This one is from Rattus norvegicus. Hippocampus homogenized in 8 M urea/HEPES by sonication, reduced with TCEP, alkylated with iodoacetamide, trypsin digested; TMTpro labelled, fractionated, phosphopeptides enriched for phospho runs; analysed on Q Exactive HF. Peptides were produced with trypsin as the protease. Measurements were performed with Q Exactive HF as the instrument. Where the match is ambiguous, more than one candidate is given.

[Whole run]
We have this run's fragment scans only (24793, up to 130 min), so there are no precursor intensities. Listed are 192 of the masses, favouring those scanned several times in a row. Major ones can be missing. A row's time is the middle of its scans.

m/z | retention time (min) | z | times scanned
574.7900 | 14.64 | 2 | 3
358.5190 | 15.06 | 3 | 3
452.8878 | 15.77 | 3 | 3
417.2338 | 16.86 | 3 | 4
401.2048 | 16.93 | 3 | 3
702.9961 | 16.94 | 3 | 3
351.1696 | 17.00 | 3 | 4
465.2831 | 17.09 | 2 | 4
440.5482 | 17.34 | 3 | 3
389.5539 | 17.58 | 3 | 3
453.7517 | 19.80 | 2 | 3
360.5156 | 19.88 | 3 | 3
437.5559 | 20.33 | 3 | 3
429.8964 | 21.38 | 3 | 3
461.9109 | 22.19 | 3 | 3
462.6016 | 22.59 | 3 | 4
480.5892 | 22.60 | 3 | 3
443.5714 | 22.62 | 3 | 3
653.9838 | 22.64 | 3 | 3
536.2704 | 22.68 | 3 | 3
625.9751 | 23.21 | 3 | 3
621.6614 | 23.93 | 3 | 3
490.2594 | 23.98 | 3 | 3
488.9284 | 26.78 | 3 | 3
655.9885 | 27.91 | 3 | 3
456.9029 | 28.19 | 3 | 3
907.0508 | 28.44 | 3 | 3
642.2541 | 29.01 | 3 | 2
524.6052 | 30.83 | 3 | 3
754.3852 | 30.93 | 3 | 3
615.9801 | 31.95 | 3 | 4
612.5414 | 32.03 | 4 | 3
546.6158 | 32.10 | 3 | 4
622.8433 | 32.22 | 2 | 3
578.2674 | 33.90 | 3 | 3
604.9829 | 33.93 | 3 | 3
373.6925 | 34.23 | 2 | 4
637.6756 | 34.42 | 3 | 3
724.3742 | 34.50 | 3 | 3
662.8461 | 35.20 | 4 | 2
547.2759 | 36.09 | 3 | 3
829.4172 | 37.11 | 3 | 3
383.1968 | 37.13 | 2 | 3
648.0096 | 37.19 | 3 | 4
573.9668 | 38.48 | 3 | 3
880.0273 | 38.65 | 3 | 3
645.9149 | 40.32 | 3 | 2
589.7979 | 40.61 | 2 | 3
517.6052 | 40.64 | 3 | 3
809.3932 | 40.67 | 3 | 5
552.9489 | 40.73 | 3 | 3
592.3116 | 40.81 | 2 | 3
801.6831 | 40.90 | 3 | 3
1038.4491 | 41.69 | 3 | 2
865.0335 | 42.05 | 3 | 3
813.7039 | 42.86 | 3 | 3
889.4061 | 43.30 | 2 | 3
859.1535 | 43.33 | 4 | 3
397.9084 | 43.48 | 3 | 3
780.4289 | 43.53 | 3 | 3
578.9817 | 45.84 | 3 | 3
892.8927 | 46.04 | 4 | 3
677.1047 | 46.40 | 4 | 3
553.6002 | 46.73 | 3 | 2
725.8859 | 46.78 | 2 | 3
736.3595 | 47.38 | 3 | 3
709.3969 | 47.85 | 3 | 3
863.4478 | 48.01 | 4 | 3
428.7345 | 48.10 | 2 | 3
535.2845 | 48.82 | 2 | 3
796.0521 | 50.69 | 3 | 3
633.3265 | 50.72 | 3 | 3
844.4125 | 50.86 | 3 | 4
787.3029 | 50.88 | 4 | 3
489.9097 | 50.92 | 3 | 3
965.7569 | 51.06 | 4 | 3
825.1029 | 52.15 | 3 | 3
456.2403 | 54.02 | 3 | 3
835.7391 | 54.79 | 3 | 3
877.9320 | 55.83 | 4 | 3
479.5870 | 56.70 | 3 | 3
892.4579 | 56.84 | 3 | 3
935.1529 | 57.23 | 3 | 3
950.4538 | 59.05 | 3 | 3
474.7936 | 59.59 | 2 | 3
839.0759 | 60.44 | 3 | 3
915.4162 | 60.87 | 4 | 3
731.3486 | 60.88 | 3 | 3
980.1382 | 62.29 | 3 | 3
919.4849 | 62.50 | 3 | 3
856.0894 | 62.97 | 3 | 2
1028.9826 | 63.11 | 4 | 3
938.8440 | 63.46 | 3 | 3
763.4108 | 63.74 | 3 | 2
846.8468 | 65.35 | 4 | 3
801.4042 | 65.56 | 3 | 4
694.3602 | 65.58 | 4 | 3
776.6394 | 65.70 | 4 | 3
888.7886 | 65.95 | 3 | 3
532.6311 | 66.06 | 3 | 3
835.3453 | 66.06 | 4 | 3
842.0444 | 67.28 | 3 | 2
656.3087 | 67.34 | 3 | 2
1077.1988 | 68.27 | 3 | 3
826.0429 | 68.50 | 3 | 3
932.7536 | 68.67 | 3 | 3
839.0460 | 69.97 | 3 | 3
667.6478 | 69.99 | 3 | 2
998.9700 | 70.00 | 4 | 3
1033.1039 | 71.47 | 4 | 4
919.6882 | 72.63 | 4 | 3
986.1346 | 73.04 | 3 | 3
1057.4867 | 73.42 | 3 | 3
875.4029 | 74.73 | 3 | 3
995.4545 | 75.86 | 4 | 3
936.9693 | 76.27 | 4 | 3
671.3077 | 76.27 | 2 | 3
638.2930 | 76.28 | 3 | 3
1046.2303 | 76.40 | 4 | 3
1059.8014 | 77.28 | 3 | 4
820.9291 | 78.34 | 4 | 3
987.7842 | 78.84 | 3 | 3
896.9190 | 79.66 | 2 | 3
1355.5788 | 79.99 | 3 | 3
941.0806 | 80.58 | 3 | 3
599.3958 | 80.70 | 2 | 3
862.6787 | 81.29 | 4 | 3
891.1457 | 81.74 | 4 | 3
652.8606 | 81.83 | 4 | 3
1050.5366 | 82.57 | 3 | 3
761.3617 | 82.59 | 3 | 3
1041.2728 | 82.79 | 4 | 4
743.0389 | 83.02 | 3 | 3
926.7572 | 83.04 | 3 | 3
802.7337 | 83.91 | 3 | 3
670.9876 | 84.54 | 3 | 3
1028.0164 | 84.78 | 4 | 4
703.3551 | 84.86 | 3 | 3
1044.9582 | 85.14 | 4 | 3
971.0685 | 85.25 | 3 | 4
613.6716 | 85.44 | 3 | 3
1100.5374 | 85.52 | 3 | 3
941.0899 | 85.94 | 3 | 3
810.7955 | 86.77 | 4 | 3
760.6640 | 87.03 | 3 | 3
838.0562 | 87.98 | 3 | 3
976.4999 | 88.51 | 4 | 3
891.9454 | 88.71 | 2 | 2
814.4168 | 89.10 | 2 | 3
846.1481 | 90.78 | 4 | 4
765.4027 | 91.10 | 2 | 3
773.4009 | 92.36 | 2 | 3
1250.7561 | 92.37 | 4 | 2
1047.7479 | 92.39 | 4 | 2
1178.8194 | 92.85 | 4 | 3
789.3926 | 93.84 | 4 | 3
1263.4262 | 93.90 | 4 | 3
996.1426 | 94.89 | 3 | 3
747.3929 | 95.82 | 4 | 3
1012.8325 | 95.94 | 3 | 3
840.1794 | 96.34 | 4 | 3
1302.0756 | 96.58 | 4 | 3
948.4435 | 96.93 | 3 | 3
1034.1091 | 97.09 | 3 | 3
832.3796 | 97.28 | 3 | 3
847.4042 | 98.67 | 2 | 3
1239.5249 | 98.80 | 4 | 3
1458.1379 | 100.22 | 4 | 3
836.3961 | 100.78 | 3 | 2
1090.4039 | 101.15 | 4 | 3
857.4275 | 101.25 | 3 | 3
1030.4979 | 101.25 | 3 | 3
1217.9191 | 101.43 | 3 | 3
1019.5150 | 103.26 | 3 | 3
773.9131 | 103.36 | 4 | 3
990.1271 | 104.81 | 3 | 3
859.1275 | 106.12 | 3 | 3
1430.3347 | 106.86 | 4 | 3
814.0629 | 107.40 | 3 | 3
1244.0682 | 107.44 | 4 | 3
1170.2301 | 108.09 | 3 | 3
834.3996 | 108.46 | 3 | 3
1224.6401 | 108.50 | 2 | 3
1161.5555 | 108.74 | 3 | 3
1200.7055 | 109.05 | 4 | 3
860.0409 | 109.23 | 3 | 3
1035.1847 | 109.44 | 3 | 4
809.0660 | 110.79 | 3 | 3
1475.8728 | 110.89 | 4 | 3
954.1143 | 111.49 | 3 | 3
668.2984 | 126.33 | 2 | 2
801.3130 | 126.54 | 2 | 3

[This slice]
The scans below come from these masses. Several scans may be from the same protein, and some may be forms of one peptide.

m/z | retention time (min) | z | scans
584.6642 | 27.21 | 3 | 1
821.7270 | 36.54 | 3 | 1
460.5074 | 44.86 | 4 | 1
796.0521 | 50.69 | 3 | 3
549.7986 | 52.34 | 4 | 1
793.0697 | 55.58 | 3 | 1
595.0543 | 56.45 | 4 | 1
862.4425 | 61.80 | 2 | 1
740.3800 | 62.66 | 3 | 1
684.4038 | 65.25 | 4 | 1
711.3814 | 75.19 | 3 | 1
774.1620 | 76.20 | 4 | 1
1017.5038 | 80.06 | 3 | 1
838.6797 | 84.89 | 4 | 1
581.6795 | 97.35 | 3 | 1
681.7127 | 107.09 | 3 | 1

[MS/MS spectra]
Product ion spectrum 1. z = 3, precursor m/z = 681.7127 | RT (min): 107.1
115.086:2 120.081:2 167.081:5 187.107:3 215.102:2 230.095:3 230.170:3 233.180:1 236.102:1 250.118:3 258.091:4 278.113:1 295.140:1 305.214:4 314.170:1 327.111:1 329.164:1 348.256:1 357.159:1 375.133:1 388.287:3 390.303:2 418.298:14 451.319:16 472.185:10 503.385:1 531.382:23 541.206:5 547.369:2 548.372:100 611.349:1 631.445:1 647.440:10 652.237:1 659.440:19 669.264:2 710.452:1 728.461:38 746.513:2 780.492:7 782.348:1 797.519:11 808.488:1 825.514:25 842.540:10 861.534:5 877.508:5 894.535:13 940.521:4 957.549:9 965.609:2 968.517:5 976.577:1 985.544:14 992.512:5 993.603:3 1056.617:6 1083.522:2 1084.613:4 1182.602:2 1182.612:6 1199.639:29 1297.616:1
Peaks accounted for: 451.319: y1, 548.372: y2, 647.440: y3, 746.513: y4, 861.534: y5, 418.298: b1, 531.382: b2, 659.440: b3, 1083.522: b6, 1297.616: b8, 728.461: b4-H3PO4, 825.514: b5-H3PO4, 985.544: b6-H3PO4, 1084.613: b7-H3PO4, 1199.639: b8-H3PO4, 390.303: a1, 503.385: a2, 631.445: a3, 187.107: int VD-CO, 215.102: int VD, 230.095: int PC[Carbamidomethyl]-CO, 258.091: int PC[Carbamidomethyl], 314.170: int VDV, 357.159: int PC[Carbamidomethyl]V, 375.133: int C[Carbamidomethyl]VD, 472.185: int PC[Carbamidomethyl]VD, 305.214: whole tag
Proposed peptide: [TMTpro]-LLQS[Phospho]PC[Carbamidomethyl]VDVVPK[TMTpro], probability 0.99

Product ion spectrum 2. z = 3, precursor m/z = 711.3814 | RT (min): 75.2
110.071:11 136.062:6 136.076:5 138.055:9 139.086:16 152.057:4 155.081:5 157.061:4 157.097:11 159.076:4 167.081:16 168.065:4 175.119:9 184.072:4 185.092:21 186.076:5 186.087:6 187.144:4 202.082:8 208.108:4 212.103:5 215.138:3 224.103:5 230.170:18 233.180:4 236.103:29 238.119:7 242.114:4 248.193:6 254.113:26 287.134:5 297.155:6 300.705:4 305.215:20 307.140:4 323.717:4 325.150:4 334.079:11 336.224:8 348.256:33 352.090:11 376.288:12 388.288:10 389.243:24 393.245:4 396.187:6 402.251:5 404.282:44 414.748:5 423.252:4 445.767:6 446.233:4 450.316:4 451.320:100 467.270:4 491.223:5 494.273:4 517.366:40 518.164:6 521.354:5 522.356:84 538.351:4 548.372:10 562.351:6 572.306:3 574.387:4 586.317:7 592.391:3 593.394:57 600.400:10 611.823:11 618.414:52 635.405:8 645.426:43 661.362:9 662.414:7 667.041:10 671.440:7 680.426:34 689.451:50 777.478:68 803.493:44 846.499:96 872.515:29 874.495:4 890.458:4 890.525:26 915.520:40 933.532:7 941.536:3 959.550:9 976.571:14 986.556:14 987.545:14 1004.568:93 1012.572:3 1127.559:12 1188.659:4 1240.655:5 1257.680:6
Peaks accounted for: 451.320: y1, 522.356: y2, 593.394: y3, 680.426: y4, 777.478: y5, 389.243: y5 2+, 404.282: b1, 517.366: b2, 618.414: b3, 689.451: b4, 803.493: b5, 890.525: b6, 1004.568: b7, 1188.659: b9, 662.414: y4-H2O, 846.499: y6-H3PO4, 933.532: y7-H3PO4, 467.270: y7-H3PO4 2+, 600.400: b3-H2O, 671.440: b4-H2O, 872.515: b6-H2O, 986.556: b7-H2O, 987.545: b7-NH3, 1257.680: b10-H3PO4, 376.288: a1, 976.571: a7, 157.097: int PS-CO, 159.076: int SA, 167.081: int PS-H2O, 184.072: int NS-H2O, 185.092: int PS, 186.087: int AN, 187.144: int LT-CO, 202.082: int NS, 212.103: int NP, 215.138: int LT, 287.134: int TAN, 334.079: int PSS[Phospho]-H2O, 352.090: int PSS[Phospho], 305.215: whole tag
Proposed peptide: [TMTpro]-VLTANSNPSS[Phospho]PSAAK[TMTpro], probability 0.95

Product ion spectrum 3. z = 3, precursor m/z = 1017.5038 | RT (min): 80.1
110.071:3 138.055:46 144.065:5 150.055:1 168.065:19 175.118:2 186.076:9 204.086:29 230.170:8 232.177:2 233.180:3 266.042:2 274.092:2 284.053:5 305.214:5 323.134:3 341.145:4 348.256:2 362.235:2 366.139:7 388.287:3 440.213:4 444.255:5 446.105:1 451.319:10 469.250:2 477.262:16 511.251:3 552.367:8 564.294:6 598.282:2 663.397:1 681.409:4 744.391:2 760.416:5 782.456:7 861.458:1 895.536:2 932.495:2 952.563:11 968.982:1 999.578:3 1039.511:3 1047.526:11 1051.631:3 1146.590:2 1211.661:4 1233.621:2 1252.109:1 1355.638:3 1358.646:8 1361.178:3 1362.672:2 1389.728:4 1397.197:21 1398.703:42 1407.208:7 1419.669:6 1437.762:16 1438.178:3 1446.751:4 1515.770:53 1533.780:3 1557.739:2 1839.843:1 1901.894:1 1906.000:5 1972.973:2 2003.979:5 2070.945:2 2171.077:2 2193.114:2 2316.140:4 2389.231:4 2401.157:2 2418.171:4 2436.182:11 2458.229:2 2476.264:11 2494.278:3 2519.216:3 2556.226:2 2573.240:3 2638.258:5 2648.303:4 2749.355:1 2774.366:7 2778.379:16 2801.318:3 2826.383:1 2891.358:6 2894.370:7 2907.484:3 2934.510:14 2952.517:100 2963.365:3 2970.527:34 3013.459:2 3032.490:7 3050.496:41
Peaks accounted for: 451.319: y1, 552.367: y2, 681.409: y3, 782.456: y4, 895.536: y5, 952.563: y6, 1051.631: y7, 1211.661: y8, 1437.762: y10, 2003.979: y15, 362.235: b1, 477.262: b2, 564.294: b3, 760.416: b5, 861.458: b6, 932.495: b7, 1047.526: b8, 1146.590: b9, 1233.621: b10, 1389.728: b11, 1446.751: b12, 1839.843: b15, 663.397: y3-H2O, 1906.000: y15-H3PO4, 2193.114: y18-H3PO4, 2389.231: y20-H3PO4, 2476.264: y21-H3PO4, 2556.226: y21-H2O, 1515.770: b13-H3PO4, 1901.894: b16-H3PO4, 2171.077: b19-H3PO4, 2401.157: b21-H3PO4, 3050.496: precursor, 305.214: whole tag
Proposed peptide: [TMTpro]-GDSPVTADVSRGS[Phospho]PEC[Carbamidomethyl]VGLTETK[TMTpro], probability 0.99

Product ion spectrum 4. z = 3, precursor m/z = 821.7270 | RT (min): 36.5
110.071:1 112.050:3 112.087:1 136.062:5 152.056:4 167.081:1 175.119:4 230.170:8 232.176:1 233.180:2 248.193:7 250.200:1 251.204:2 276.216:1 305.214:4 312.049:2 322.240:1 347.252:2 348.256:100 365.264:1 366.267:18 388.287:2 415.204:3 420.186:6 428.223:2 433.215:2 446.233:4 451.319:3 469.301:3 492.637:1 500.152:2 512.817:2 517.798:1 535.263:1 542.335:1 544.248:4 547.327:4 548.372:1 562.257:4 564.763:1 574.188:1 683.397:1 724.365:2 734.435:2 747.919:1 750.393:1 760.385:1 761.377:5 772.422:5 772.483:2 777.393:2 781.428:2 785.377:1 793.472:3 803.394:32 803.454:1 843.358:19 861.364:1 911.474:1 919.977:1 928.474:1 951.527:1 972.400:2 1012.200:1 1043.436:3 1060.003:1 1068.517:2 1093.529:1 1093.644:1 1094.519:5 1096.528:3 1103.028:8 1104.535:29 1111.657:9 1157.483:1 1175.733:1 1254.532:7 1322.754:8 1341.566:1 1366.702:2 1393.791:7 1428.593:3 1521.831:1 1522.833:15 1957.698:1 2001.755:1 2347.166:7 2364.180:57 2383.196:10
Peaks accounted for: 175.119: y1, 433.215: y4, 562.257: y5, 469.301: b3 2+, 512.817: b4 2+, 1111.657: b5, 1322.754: b7, 1393.791: b8, 1522.833: b9, 415.204: y4-H2O, 544.248: y5-H2O, 843.358: y8-H3PO4, 972.400: y9-H3PO4, 1043.436: y10-H3PO4, 1157.483: y11-H3PO4, 1254.532: y12-H3PO4, 1341.566: y13-H3PO4, 1428.593: y14-H3PO4, 1093.644: b5-H2O, 547.327: b5-H2O 2+, 112.087: Imm-R-NH3, 305.214: whole tag
Proposed peptide: [TMTpro]-K[TMTpro]AESSPNAEPS[Phospho]DEGNSR, probability 0.85; [TMTpro]-K[TMTpro]AESSPNAEPSDEGNS[Phospho]R, probability 0.10
Localization is not certain.

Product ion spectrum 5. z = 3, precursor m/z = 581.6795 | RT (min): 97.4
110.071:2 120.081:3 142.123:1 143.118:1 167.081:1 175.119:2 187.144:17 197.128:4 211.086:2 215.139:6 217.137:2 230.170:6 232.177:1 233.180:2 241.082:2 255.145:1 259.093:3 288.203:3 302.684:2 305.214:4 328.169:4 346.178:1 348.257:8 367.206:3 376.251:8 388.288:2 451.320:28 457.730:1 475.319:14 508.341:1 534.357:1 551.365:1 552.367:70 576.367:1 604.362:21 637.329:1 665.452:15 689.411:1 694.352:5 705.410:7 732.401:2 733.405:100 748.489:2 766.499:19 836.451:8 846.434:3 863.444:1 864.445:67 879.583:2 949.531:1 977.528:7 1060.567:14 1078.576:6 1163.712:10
Peaks accounted for: 451.320: y1, 552.367: y2, 665.452: y3, 766.499: y4, 879.583: y5, 376.251: b1, 475.319: b2, 604.362: b3, 733.405: b4, 864.445: b5, 977.528: b6, 1078.576: b7, 534.357: y2-H2O, 748.489: y4-H2O, 846.434: b5-H2O, 1060.567: b7-H2O, 348.257: a1, 576.367: a3, 705.410: a4, 836.451: a5, 949.531: a6, 187.144: int IT-CO, 197.128: int IT-H2O, 215.139: int IT, 241.082: int EE-H2O, 259.093: int EE, 328.169: int MIT-H2O, 346.178: int MIT, 305.214: whole tag
Proposed peptide: [TMTpro]-AVEEMITITK[TMTpro], probability 0.99

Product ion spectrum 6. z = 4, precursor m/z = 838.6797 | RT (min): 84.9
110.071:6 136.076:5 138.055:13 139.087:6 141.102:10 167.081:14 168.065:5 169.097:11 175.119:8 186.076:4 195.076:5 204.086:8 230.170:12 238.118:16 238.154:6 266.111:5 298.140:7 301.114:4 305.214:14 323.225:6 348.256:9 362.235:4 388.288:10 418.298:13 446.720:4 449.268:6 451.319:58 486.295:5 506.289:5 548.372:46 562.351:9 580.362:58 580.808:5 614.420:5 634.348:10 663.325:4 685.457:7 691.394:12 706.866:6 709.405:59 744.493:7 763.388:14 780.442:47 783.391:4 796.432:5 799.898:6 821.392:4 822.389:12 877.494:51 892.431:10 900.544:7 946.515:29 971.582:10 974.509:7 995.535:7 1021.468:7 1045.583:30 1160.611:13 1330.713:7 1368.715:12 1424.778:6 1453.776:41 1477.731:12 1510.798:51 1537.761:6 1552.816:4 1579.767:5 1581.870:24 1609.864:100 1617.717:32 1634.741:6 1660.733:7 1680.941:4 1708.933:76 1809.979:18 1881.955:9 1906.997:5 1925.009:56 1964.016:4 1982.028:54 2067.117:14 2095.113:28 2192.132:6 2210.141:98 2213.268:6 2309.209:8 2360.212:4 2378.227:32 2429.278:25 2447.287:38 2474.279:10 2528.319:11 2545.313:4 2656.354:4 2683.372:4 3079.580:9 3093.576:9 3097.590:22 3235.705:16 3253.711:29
Peaks accounted for: 451.319: y1, 580.362: y2, 709.405: y3, 780.442: y4, 877.494: y5, 822.389: y12 2+, 362.235: b1, 449.268: b2, 506.289: b3, 634.348: b4, 763.388: b5, 892.431: b6, 1021.468: b7, 1453.776: b8, 1510.798: b9, 1609.864: b10, 1708.933: b11, 1809.979: b12, 562.351: y2-H2O, 691.394: y3-H2O, 946.515: y6-H3PO4, 1045.583: y7-H3PO4, 1160.611: y8-H3PO4, 580.808: y8-H3PO4 2+, 1330.713: y10-H3PO4, 796.432: b10-H2O 2+, 1906.997: b13-NH3, 1964.016: b14-NH3, 2192.132: b16-NH3, 2474.279: b19-H3PO4, 1581.870: a10, 1680.941: a11, 141.102: int PA-CO, 169.097: int PA, 298.140: int PAE, 305.214: whole tag
Proposed peptide: [TMTpro]-GSGQEEEK[TMTpro]GVVTNGLDVS[Phospho]PAEEK[TMTpro], probability 0.99

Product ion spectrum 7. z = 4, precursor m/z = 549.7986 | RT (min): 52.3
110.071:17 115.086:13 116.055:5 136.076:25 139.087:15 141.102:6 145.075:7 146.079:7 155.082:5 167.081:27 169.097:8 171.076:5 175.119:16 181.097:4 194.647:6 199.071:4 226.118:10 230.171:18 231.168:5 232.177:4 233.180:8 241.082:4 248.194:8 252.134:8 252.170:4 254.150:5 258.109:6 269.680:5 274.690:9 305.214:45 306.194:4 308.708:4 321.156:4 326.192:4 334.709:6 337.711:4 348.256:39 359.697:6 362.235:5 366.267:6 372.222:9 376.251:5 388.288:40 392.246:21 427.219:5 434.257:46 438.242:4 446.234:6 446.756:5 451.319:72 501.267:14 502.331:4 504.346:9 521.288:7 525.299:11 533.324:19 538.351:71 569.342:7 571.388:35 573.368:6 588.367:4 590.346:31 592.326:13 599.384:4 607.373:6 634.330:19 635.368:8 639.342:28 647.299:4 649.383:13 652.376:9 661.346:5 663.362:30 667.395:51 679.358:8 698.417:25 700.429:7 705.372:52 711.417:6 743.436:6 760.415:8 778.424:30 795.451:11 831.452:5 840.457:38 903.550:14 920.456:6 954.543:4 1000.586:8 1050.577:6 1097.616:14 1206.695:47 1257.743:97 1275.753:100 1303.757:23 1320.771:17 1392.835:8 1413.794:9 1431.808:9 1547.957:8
Peaks accounted for: 451.319: y1, 538.351: y2, 269.680: y2 2+, 667.395: y3, 795.451: y4, 446.756: y5 2+, 434.257: b1, 533.324: b2, 590.346: b3, 705.372: b4, 569.342: b5 2+, 649.383: y3-H2O, 778.424: y4-NH3, 438.242: y5-NH3 2+, 1206.695: b6-H3PO4, 1303.757: b7-H3PO4, 652.376: b7-H3PO4 2+, 1431.808: b8-H3PO4, 525.299: precursor-H3PO4 4+, 305.214: whole tag
Proposed peptide: [TMTpro]-EVGDK[TMTpro]S[Phospho]PQESK[TMTpro], probability 0.99

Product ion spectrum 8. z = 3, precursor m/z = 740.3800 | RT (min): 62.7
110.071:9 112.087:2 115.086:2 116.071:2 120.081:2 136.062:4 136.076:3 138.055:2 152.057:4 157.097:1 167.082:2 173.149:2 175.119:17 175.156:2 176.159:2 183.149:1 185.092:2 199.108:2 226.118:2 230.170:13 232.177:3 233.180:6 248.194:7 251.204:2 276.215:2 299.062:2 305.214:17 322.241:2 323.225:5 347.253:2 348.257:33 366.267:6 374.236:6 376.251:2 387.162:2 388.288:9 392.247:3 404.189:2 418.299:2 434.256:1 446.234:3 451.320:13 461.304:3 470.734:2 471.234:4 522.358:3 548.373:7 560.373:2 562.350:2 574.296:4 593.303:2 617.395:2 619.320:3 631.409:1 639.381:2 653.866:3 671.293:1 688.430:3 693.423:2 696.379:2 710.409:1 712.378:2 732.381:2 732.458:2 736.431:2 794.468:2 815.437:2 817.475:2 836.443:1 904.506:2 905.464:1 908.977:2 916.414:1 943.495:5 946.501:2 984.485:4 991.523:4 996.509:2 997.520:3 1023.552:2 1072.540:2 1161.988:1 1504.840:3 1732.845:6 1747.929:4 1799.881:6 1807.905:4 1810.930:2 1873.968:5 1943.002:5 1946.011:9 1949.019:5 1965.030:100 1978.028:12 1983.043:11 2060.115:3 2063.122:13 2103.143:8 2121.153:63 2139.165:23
Peaks accounted for: 175.119: y1, 404.189: y3, 574.296: y5, 815.437: y7, 943.495: y8, 1072.540: y9, 1504.840: y10, 1747.929: y12, 387.162: y3-NH3, 653.866: b6-H3PO4 2+, 710.409: b7-H3PO4 2+, 112.087: Imm-R-NH3, 305.214: whole tag
Proposed peptide: [TMTpro]-S[Phospho]NEK[TMTpro]EQLQGLNDR, probability 0.90

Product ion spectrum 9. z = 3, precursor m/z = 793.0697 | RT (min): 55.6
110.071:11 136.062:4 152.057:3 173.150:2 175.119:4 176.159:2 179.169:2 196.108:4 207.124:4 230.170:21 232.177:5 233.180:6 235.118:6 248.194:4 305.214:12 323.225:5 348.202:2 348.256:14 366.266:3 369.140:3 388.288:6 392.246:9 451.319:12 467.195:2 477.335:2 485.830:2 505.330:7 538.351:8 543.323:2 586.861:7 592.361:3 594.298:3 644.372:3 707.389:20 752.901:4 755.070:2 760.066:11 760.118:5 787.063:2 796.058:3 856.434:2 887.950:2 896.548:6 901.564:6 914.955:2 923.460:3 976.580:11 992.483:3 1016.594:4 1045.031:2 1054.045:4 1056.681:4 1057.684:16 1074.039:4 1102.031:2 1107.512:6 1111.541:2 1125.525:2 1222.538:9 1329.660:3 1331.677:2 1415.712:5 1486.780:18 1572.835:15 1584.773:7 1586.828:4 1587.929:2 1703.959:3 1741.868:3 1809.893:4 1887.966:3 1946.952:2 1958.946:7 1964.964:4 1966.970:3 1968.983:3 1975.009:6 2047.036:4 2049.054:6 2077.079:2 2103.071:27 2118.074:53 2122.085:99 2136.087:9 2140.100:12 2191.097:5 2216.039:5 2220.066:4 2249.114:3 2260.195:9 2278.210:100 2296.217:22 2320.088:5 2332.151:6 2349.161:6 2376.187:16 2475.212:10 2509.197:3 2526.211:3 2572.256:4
Peaks accounted for: 451.319: y1, 538.351: y2, 485.830: y3 2+, 1057.684: y4, 586.861: y5 2+, 644.372: y6 2+, 392.246: b1, 505.330: b2, 592.361: b3, 707.389: b4, 923.460: b6, 1572.835: y9-H3PO4, 887.950: y11-H3PO4 2+, 1887.966: y12-H3PO4, 992.483: b7-H3PO4, 1107.512: b8-H3PO4, 1222.538: b9-H3PO4, 1741.868: b11-H3PO4, 914.955: b12-H3PO4 2+, 477.335: a2, 787.063: precursor-H2O 3+, 305.214: whole tag
Proposed peptide: [TMTpro]-SLSDSES[Phospho]DDSK[TMTpro]SK[TMTpro], probability 0.90; [TMTpro]-SLSDS[Phospho]ESDDSK[TMTpro]SK[TMTpro], probability 0.10
Localization is not certain.

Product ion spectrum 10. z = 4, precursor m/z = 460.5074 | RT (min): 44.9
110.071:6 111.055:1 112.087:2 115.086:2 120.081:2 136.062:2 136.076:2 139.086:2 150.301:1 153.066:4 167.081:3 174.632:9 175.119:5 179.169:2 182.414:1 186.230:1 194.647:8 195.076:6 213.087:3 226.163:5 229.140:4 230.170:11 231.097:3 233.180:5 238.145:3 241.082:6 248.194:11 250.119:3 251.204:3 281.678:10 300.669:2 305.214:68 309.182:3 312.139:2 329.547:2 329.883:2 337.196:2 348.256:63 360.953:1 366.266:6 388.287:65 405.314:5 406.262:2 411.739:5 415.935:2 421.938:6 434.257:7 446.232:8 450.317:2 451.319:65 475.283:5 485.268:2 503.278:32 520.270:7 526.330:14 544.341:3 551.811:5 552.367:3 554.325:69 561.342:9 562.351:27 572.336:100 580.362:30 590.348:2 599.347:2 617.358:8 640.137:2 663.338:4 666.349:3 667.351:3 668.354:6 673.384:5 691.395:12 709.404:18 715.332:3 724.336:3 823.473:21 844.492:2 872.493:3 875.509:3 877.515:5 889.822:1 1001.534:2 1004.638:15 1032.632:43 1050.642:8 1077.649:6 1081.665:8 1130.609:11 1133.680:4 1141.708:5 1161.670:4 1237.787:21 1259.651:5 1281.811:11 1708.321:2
Peaks accounted for: 451.319: y1, 226.163: y1 2+, 580.362: y2, 709.404: y3, 1141.708: y4, 434.257: b1, 1130.609: b4, 1259.651: b5, 562.351: y2-H2O, 281.678: y2-H2O 2+, 691.395: y3-H2O, 503.278: b2-H3PO4, 1032.632: b4-H3PO4, 1161.670: b5-H3PO4, 406.262: a1, 305.214: whole tag
Proposed peptide: [TMTpro]-ES[Phospho]PK[TMTpro]EEK[TMTpro], probability 0.99

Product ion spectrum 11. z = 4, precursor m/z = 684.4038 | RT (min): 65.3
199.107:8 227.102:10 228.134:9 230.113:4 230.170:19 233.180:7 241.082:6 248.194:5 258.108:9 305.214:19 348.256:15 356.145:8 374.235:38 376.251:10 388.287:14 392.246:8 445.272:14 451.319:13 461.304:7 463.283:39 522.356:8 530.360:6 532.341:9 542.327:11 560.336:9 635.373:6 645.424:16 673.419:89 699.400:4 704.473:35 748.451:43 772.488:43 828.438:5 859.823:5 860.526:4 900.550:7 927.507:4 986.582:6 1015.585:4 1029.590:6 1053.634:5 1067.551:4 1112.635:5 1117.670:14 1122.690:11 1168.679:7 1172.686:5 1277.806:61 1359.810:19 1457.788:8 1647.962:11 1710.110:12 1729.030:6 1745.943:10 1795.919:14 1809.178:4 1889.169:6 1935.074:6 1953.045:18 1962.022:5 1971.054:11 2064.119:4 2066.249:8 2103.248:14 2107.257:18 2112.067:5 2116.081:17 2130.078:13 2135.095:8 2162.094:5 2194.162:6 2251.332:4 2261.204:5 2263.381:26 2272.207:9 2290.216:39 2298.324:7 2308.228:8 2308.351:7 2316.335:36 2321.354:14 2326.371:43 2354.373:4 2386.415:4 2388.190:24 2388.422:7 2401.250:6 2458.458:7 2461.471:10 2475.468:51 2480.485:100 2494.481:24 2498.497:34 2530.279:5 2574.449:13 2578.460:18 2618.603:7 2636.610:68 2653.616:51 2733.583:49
Peaks accounted for: 451.319: y1, 522.356: y2, 748.451: y4, 1277.806: y6, 1710.110: y7, 1809.178: y8, 2263.381: y12, 1457.788: b7, 699.400: b4-H3PO4, 828.438: b5-H3PO4, 927.507: b6-H3PO4, 1359.810: b7-H3PO4, 1889.169: b9-H3PO4, 305.214: whole tag
Proposed peptide: [TMTpro]-S[Phospho]PVEEVK[TMTpro]PK[TMTpro]PEAK[TMTpro], probability 0.90

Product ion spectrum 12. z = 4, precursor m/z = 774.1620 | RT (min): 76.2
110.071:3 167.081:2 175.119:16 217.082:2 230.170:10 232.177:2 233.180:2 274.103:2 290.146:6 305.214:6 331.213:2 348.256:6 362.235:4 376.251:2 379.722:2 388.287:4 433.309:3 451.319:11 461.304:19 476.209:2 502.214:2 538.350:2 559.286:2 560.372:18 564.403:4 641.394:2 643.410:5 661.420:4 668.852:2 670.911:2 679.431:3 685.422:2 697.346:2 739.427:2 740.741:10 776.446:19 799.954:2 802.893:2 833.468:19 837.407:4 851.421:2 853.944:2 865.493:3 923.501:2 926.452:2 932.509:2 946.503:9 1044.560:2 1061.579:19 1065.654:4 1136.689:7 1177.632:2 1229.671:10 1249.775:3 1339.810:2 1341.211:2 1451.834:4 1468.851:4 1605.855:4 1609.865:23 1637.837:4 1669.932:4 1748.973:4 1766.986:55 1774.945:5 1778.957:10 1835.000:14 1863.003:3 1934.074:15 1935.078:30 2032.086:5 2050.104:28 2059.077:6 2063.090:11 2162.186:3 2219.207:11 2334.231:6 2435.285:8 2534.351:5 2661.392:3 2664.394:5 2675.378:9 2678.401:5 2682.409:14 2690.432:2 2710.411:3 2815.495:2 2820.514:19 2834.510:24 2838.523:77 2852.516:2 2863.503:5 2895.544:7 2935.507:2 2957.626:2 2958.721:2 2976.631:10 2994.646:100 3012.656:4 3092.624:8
Peaks accounted for: 175.119: y1, 290.146: y2, 476.209: y4, 670.911: y6 2+, 799.954: y8 2+, 1669.932: y9, 1766.986: y10, 362.235: b1, 461.304: b2, 560.372: b3, 661.420: b4, 776.446: b5, 833.468: b6, 1061.579: b8, 1451.834: y7-H2O, 1748.973: y10-H2O, 1935.078: y12-H3PO4, 2050.104: y13-H3PO4, 643.410: b4-H2O, 1044.560: b8-NH3, 1229.671: b10-H3PO4, 433.309: a2, 274.103: int TN[Deamidated]G, 305.214: whole tag
Proposed peptide: [TMTpro]-GVVTN[Deamidated]GLDVS[Phospho]PAEEK[TMTpro]K[TMTpro]GEDR, probability 0.90

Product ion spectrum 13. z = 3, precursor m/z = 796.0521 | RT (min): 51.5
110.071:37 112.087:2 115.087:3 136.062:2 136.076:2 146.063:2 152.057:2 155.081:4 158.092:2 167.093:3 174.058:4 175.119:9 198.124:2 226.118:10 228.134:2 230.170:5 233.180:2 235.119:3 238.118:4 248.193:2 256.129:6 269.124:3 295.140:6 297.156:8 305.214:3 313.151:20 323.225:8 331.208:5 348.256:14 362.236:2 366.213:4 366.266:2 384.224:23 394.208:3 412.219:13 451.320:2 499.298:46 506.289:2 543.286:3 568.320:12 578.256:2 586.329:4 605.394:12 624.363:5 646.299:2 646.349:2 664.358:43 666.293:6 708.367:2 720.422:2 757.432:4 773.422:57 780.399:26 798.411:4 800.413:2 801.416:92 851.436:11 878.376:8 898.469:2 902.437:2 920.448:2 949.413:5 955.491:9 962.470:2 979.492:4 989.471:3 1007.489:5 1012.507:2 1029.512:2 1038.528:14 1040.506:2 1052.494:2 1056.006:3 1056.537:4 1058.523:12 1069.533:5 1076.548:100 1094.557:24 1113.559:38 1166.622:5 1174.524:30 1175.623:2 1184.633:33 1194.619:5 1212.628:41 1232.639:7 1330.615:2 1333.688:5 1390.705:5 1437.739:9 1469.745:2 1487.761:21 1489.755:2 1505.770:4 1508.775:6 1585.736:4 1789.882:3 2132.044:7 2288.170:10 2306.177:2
Peaks accounted for: 175.119: y1, 331.208: y3, 499.298: y5, 666.293: y6, 878.376: y8, 949.413: y9, 1174.524: y11, 1330.615: y13, 1585.736: y16, 362.236: b1, 506.289: b3, 664.358: b5, 801.416: b6, 898.469: b7, 955.491: b8, 1056.537: b9, 1113.559: b10, 1212.628: b11, 1437.739: b13, 1508.775: b14, 158.092: y1-NH3, 568.320: y6-H3PO4, 780.399: y8-H3PO4, 851.436: y9-H3PO4, 979.492: y10-H3PO4, 1076.548: y11-H3PO4, 1175.623: y12-H3PO4, 1232.639: y13-H3PO4, 1333.688: y14-H3PO4, 1390.705: y15-H3PO4, 1487.761: y16-H3PO4, 646.349: b5-H2O, 1038.528: b9-H2O, 1194.619: b11-H2O, 1789.882: b17-H3PO4, 773.422: a6, 1184.633: a11, 155.081: int PG, 198.124: int PQ-CO, 226.118: int PQ, 228.134: int AGV, 235.119: int HP, 238.118: int PGT-H2O, 256.129: int PGT, 297.156: int PQA, 313.151: int PGTG, 394.208: int PQAP, 412.219: int PGTGV, 110.071: Imm-H, 112.087: Imm-R-NH3, 305.214: whole tag
Proposed peptide: [TMTpro]-GSGTGHPGTGVPQAPDS[Phospho]PAGVR, probability 0.99

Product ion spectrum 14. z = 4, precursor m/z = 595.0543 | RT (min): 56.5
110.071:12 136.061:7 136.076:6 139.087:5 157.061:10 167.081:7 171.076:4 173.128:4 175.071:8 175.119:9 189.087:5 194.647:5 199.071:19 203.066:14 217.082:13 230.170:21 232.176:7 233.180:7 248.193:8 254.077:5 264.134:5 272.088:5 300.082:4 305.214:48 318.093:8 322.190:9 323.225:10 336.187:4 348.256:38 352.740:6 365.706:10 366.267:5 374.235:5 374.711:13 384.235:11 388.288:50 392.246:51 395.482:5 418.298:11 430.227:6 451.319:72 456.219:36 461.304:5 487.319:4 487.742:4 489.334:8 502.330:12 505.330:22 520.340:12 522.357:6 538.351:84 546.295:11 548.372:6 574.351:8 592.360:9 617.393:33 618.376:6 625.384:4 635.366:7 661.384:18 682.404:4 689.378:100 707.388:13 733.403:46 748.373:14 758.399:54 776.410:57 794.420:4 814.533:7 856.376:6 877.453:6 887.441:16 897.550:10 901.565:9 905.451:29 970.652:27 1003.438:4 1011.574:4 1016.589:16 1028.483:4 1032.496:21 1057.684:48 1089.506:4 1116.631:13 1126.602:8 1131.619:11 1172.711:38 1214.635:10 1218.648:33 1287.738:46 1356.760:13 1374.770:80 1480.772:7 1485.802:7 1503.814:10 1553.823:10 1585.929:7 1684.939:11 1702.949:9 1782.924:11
The same neutral mass as scan 9, at another charge. Shared peaks include that scan's b1, b2, b3, b4, y1, y2 and y4.
Peaks accounted for: 451.319: y1, 538.351: y2, 970.652: y3, 1057.684: y4, 1172.711: y5, 1287.738: y6, 392.246: b1, 505.330: b2, 592.360: b3, 707.388: b4, 794.420: b5, 520.340: y2-H2O, 635.366: y6-H2O 2+, 1356.760: y7-H3PO4, 1485.802: y8-H3PO4, 487.319: b2-H2O, 574.351: b3-H2O, 689.378: b4-H2O, 776.410: b5-H2O, 905.451: b6-H2O, 300.082: int DDS-H2O, 318.093: int DDS, 305.214: whole tag
Proposed peptide: [TMTpro]-SLSDSES[Phospho]DDSK[TMTpro]SK[TMTpro], probability 0.65; [TMTpro]-SLSDS[Phospho]ESDDSK[TMTpro]SK[TMTpro], probability 0.25; [TMTpro]-SLSDSESDDS[Phospho]K[TMTpro]SK[TMTpro], probability 0.10
Localization is not certain.

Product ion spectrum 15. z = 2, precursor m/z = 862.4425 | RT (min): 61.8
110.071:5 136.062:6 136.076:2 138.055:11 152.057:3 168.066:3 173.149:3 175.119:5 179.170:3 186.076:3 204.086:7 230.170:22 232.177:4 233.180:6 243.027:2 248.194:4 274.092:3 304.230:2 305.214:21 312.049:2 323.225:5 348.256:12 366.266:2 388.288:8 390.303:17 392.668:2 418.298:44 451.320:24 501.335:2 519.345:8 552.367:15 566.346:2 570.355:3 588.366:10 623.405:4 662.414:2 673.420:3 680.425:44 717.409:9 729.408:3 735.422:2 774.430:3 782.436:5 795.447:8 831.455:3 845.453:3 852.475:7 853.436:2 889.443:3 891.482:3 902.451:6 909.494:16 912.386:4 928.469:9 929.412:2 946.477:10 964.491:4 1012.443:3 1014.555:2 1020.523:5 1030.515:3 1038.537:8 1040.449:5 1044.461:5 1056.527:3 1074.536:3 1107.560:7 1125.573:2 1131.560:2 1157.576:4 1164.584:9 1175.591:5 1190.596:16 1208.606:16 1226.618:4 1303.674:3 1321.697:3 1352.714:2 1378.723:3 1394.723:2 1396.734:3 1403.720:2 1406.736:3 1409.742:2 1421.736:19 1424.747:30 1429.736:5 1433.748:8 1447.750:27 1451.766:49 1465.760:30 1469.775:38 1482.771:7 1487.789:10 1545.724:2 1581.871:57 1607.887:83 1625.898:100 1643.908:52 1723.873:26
Peaks accounted for: 451.320: y1, 552.367: y2, 623.405: y3, 680.425: y4, 795.447: y5, 852.475: y6, 909.494: y7, 1038.537: y8, 418.298: b1, 519.345: b2, 1044.461: b7, 662.414: y4-H2O, 891.482: y7-H2O, 1020.523: y8-H2O, 1107.560: y9-H3PO4, 1208.606: y10-H3PO4, 501.335: b2-H2O, 588.366: b3-H3PO4, 717.409: b4-H3PO4, 774.430: b5-H3PO4, 831.455: b6-H3PO4, 946.477: b7-H3PO4, 1074.536: b9-H3PO4, 1175.591: b10-H3PO4, 390.303: a1, 853.436: precursor-H2O 2+, 1723.873: precursor, 305.214: whole tag
Proposed peptide: [TMTpro]-ITS[Phospho]EGGDGATK[TMTpro], probability 0.98

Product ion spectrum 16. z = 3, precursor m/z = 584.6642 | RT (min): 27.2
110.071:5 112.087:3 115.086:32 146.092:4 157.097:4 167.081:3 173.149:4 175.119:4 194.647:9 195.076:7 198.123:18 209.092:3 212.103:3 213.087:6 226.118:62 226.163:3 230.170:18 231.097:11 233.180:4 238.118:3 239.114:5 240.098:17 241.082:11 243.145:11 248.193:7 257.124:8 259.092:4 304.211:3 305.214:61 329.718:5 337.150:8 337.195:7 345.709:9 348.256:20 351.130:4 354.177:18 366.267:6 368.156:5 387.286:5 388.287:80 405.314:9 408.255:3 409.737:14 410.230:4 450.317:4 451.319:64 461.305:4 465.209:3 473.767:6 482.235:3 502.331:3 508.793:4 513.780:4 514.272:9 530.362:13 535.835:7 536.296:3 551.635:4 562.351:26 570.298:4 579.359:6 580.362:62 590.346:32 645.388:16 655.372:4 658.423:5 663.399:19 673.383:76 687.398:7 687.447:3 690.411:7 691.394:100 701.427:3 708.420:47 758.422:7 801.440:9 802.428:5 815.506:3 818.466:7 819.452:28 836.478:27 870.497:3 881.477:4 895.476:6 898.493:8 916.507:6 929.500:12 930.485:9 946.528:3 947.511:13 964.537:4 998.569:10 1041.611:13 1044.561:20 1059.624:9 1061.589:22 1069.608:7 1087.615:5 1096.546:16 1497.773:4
Peaks accounted for: 451.319: y1, 226.163: y1 2+, 580.362: y2, 708.420: y3, 836.478: y4, 964.537: y5, 1061.589: y6, 259.092: b2, 691.394: b3, 916.507: b5, 1044.561: b6, 562.351: y2-H2O, 690.411: y3-H2O, 345.709: y3-H2O 2+, 818.466: y4-H2O, 819.452: y4-NH3, 409.737: y4-H2O 2+, 410.230: y4-NH3 2+, 946.528: y5-H2O, 947.511: y5-NH3, 473.767: y5-H2O 2+, 241.082: b2-H2O, 673.383: b3-H2O, 337.195: b3-H2O 2+, 898.493: b5-H2O, 513.780: b6-H2O 2+, 514.272: b6-NH3 2+, 231.097: a2, 663.399: a3, 198.123: int PQ-CO, 226.118: int PQ, 257.124: int QQ, 354.177: int PQQ, 482.235: int PQQQ, 530.362: int K[TMTpro]P, 658.423: int K[TMTpro]PQ, 305.214: whole tag
Proposed peptide: EEK[TMTpro]PQQQEK[TMTpro], probability 0.99

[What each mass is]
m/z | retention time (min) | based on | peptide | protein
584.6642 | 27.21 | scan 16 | EEK[TMTpro]PQQQEK[TMTpro] | Nefm
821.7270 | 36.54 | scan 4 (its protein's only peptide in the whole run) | [TMTpro]-K[TMTpro]AESSPNAEPS[Phospho]DEGNSR (site uncertain) | Sparcl1 (rests on one peptide)
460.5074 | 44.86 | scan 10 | [TMTpro]-ES[Phospho]PK[TMTpro]EEK[TMTpro] | Nefm
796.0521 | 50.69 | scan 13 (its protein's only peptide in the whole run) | [TMTpro]-GSGTGHPGTGVPQAPDS[Phospho]PAGVR | Sntb1 (rests on one peptide)
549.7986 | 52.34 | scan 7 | [TMTpro]-EVGDK[TMTpro]S[Phospho]PQESK[TMTpro] | Nefm
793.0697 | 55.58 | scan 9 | [TMTpro]-SLSDSES[Phospho]DDSK[TMTpro]SK[TMTpro] (site uncertain) | Cbx3
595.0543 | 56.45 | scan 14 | [TMTpro]-SLSDSES[Phospho]DDSK[TMTpro]SK[TMTpro] (site uncertain) | Cbx3
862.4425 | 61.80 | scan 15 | [TMTpro]-ITS[Phospho]EGGDGATK[TMTpro] | Nefm
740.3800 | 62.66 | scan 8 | [TMTpro]-S[Phospho]NEK[TMTpro]EQLQGLNDR | Nefm
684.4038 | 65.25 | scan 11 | [TMTpro]-S[Phospho]PVEEVK[TMTpro]PK[TMTpro]PEAK[TMTpro] | Nefm
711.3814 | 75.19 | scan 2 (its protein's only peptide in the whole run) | [TMTpro]-VLTANSNPSS[Phospho]PSAAK[TMTpro] | Mrgbp (rests on one peptide)
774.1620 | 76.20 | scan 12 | [TMTpro]-GVVTN[Deamidated]GLDVS[Phospho]PAEEK[TMTpro]K[TMTpro]GEDR | Nefm
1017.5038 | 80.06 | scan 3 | [TMTpro]-GDSPVTADVSRGS[Phospho]PEC[Carbamidomethyl]VGLTETK[TMTpro] | Stim2
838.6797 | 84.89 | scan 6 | [TMTpro]-GSGQEEEK[TMTpro]GVVTNGLDVS[Phospho]PAEEK[TMTpro] | Nefm
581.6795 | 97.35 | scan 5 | [TMTpro]-AVEEMITITK[TMTpro] | Nefm
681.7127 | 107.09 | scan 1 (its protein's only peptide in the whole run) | [TMTpro]-LLQS[Phospho]PC[Carbamidomethyl]VDVVPK[TMTpro] | Slc38a7 (rests on one peptide)

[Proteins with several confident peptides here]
- Scans 5, 6, 7, 8, 10, 11, 12, 15 and 16: 9 peptides of Neurofilament medium polypeptide (Nefm, P12839). These scans cover residues 98-110, 609-621, 642-648, 673-682, 694-702, 716-726, 750-777 and 791-801 of its 846 residues.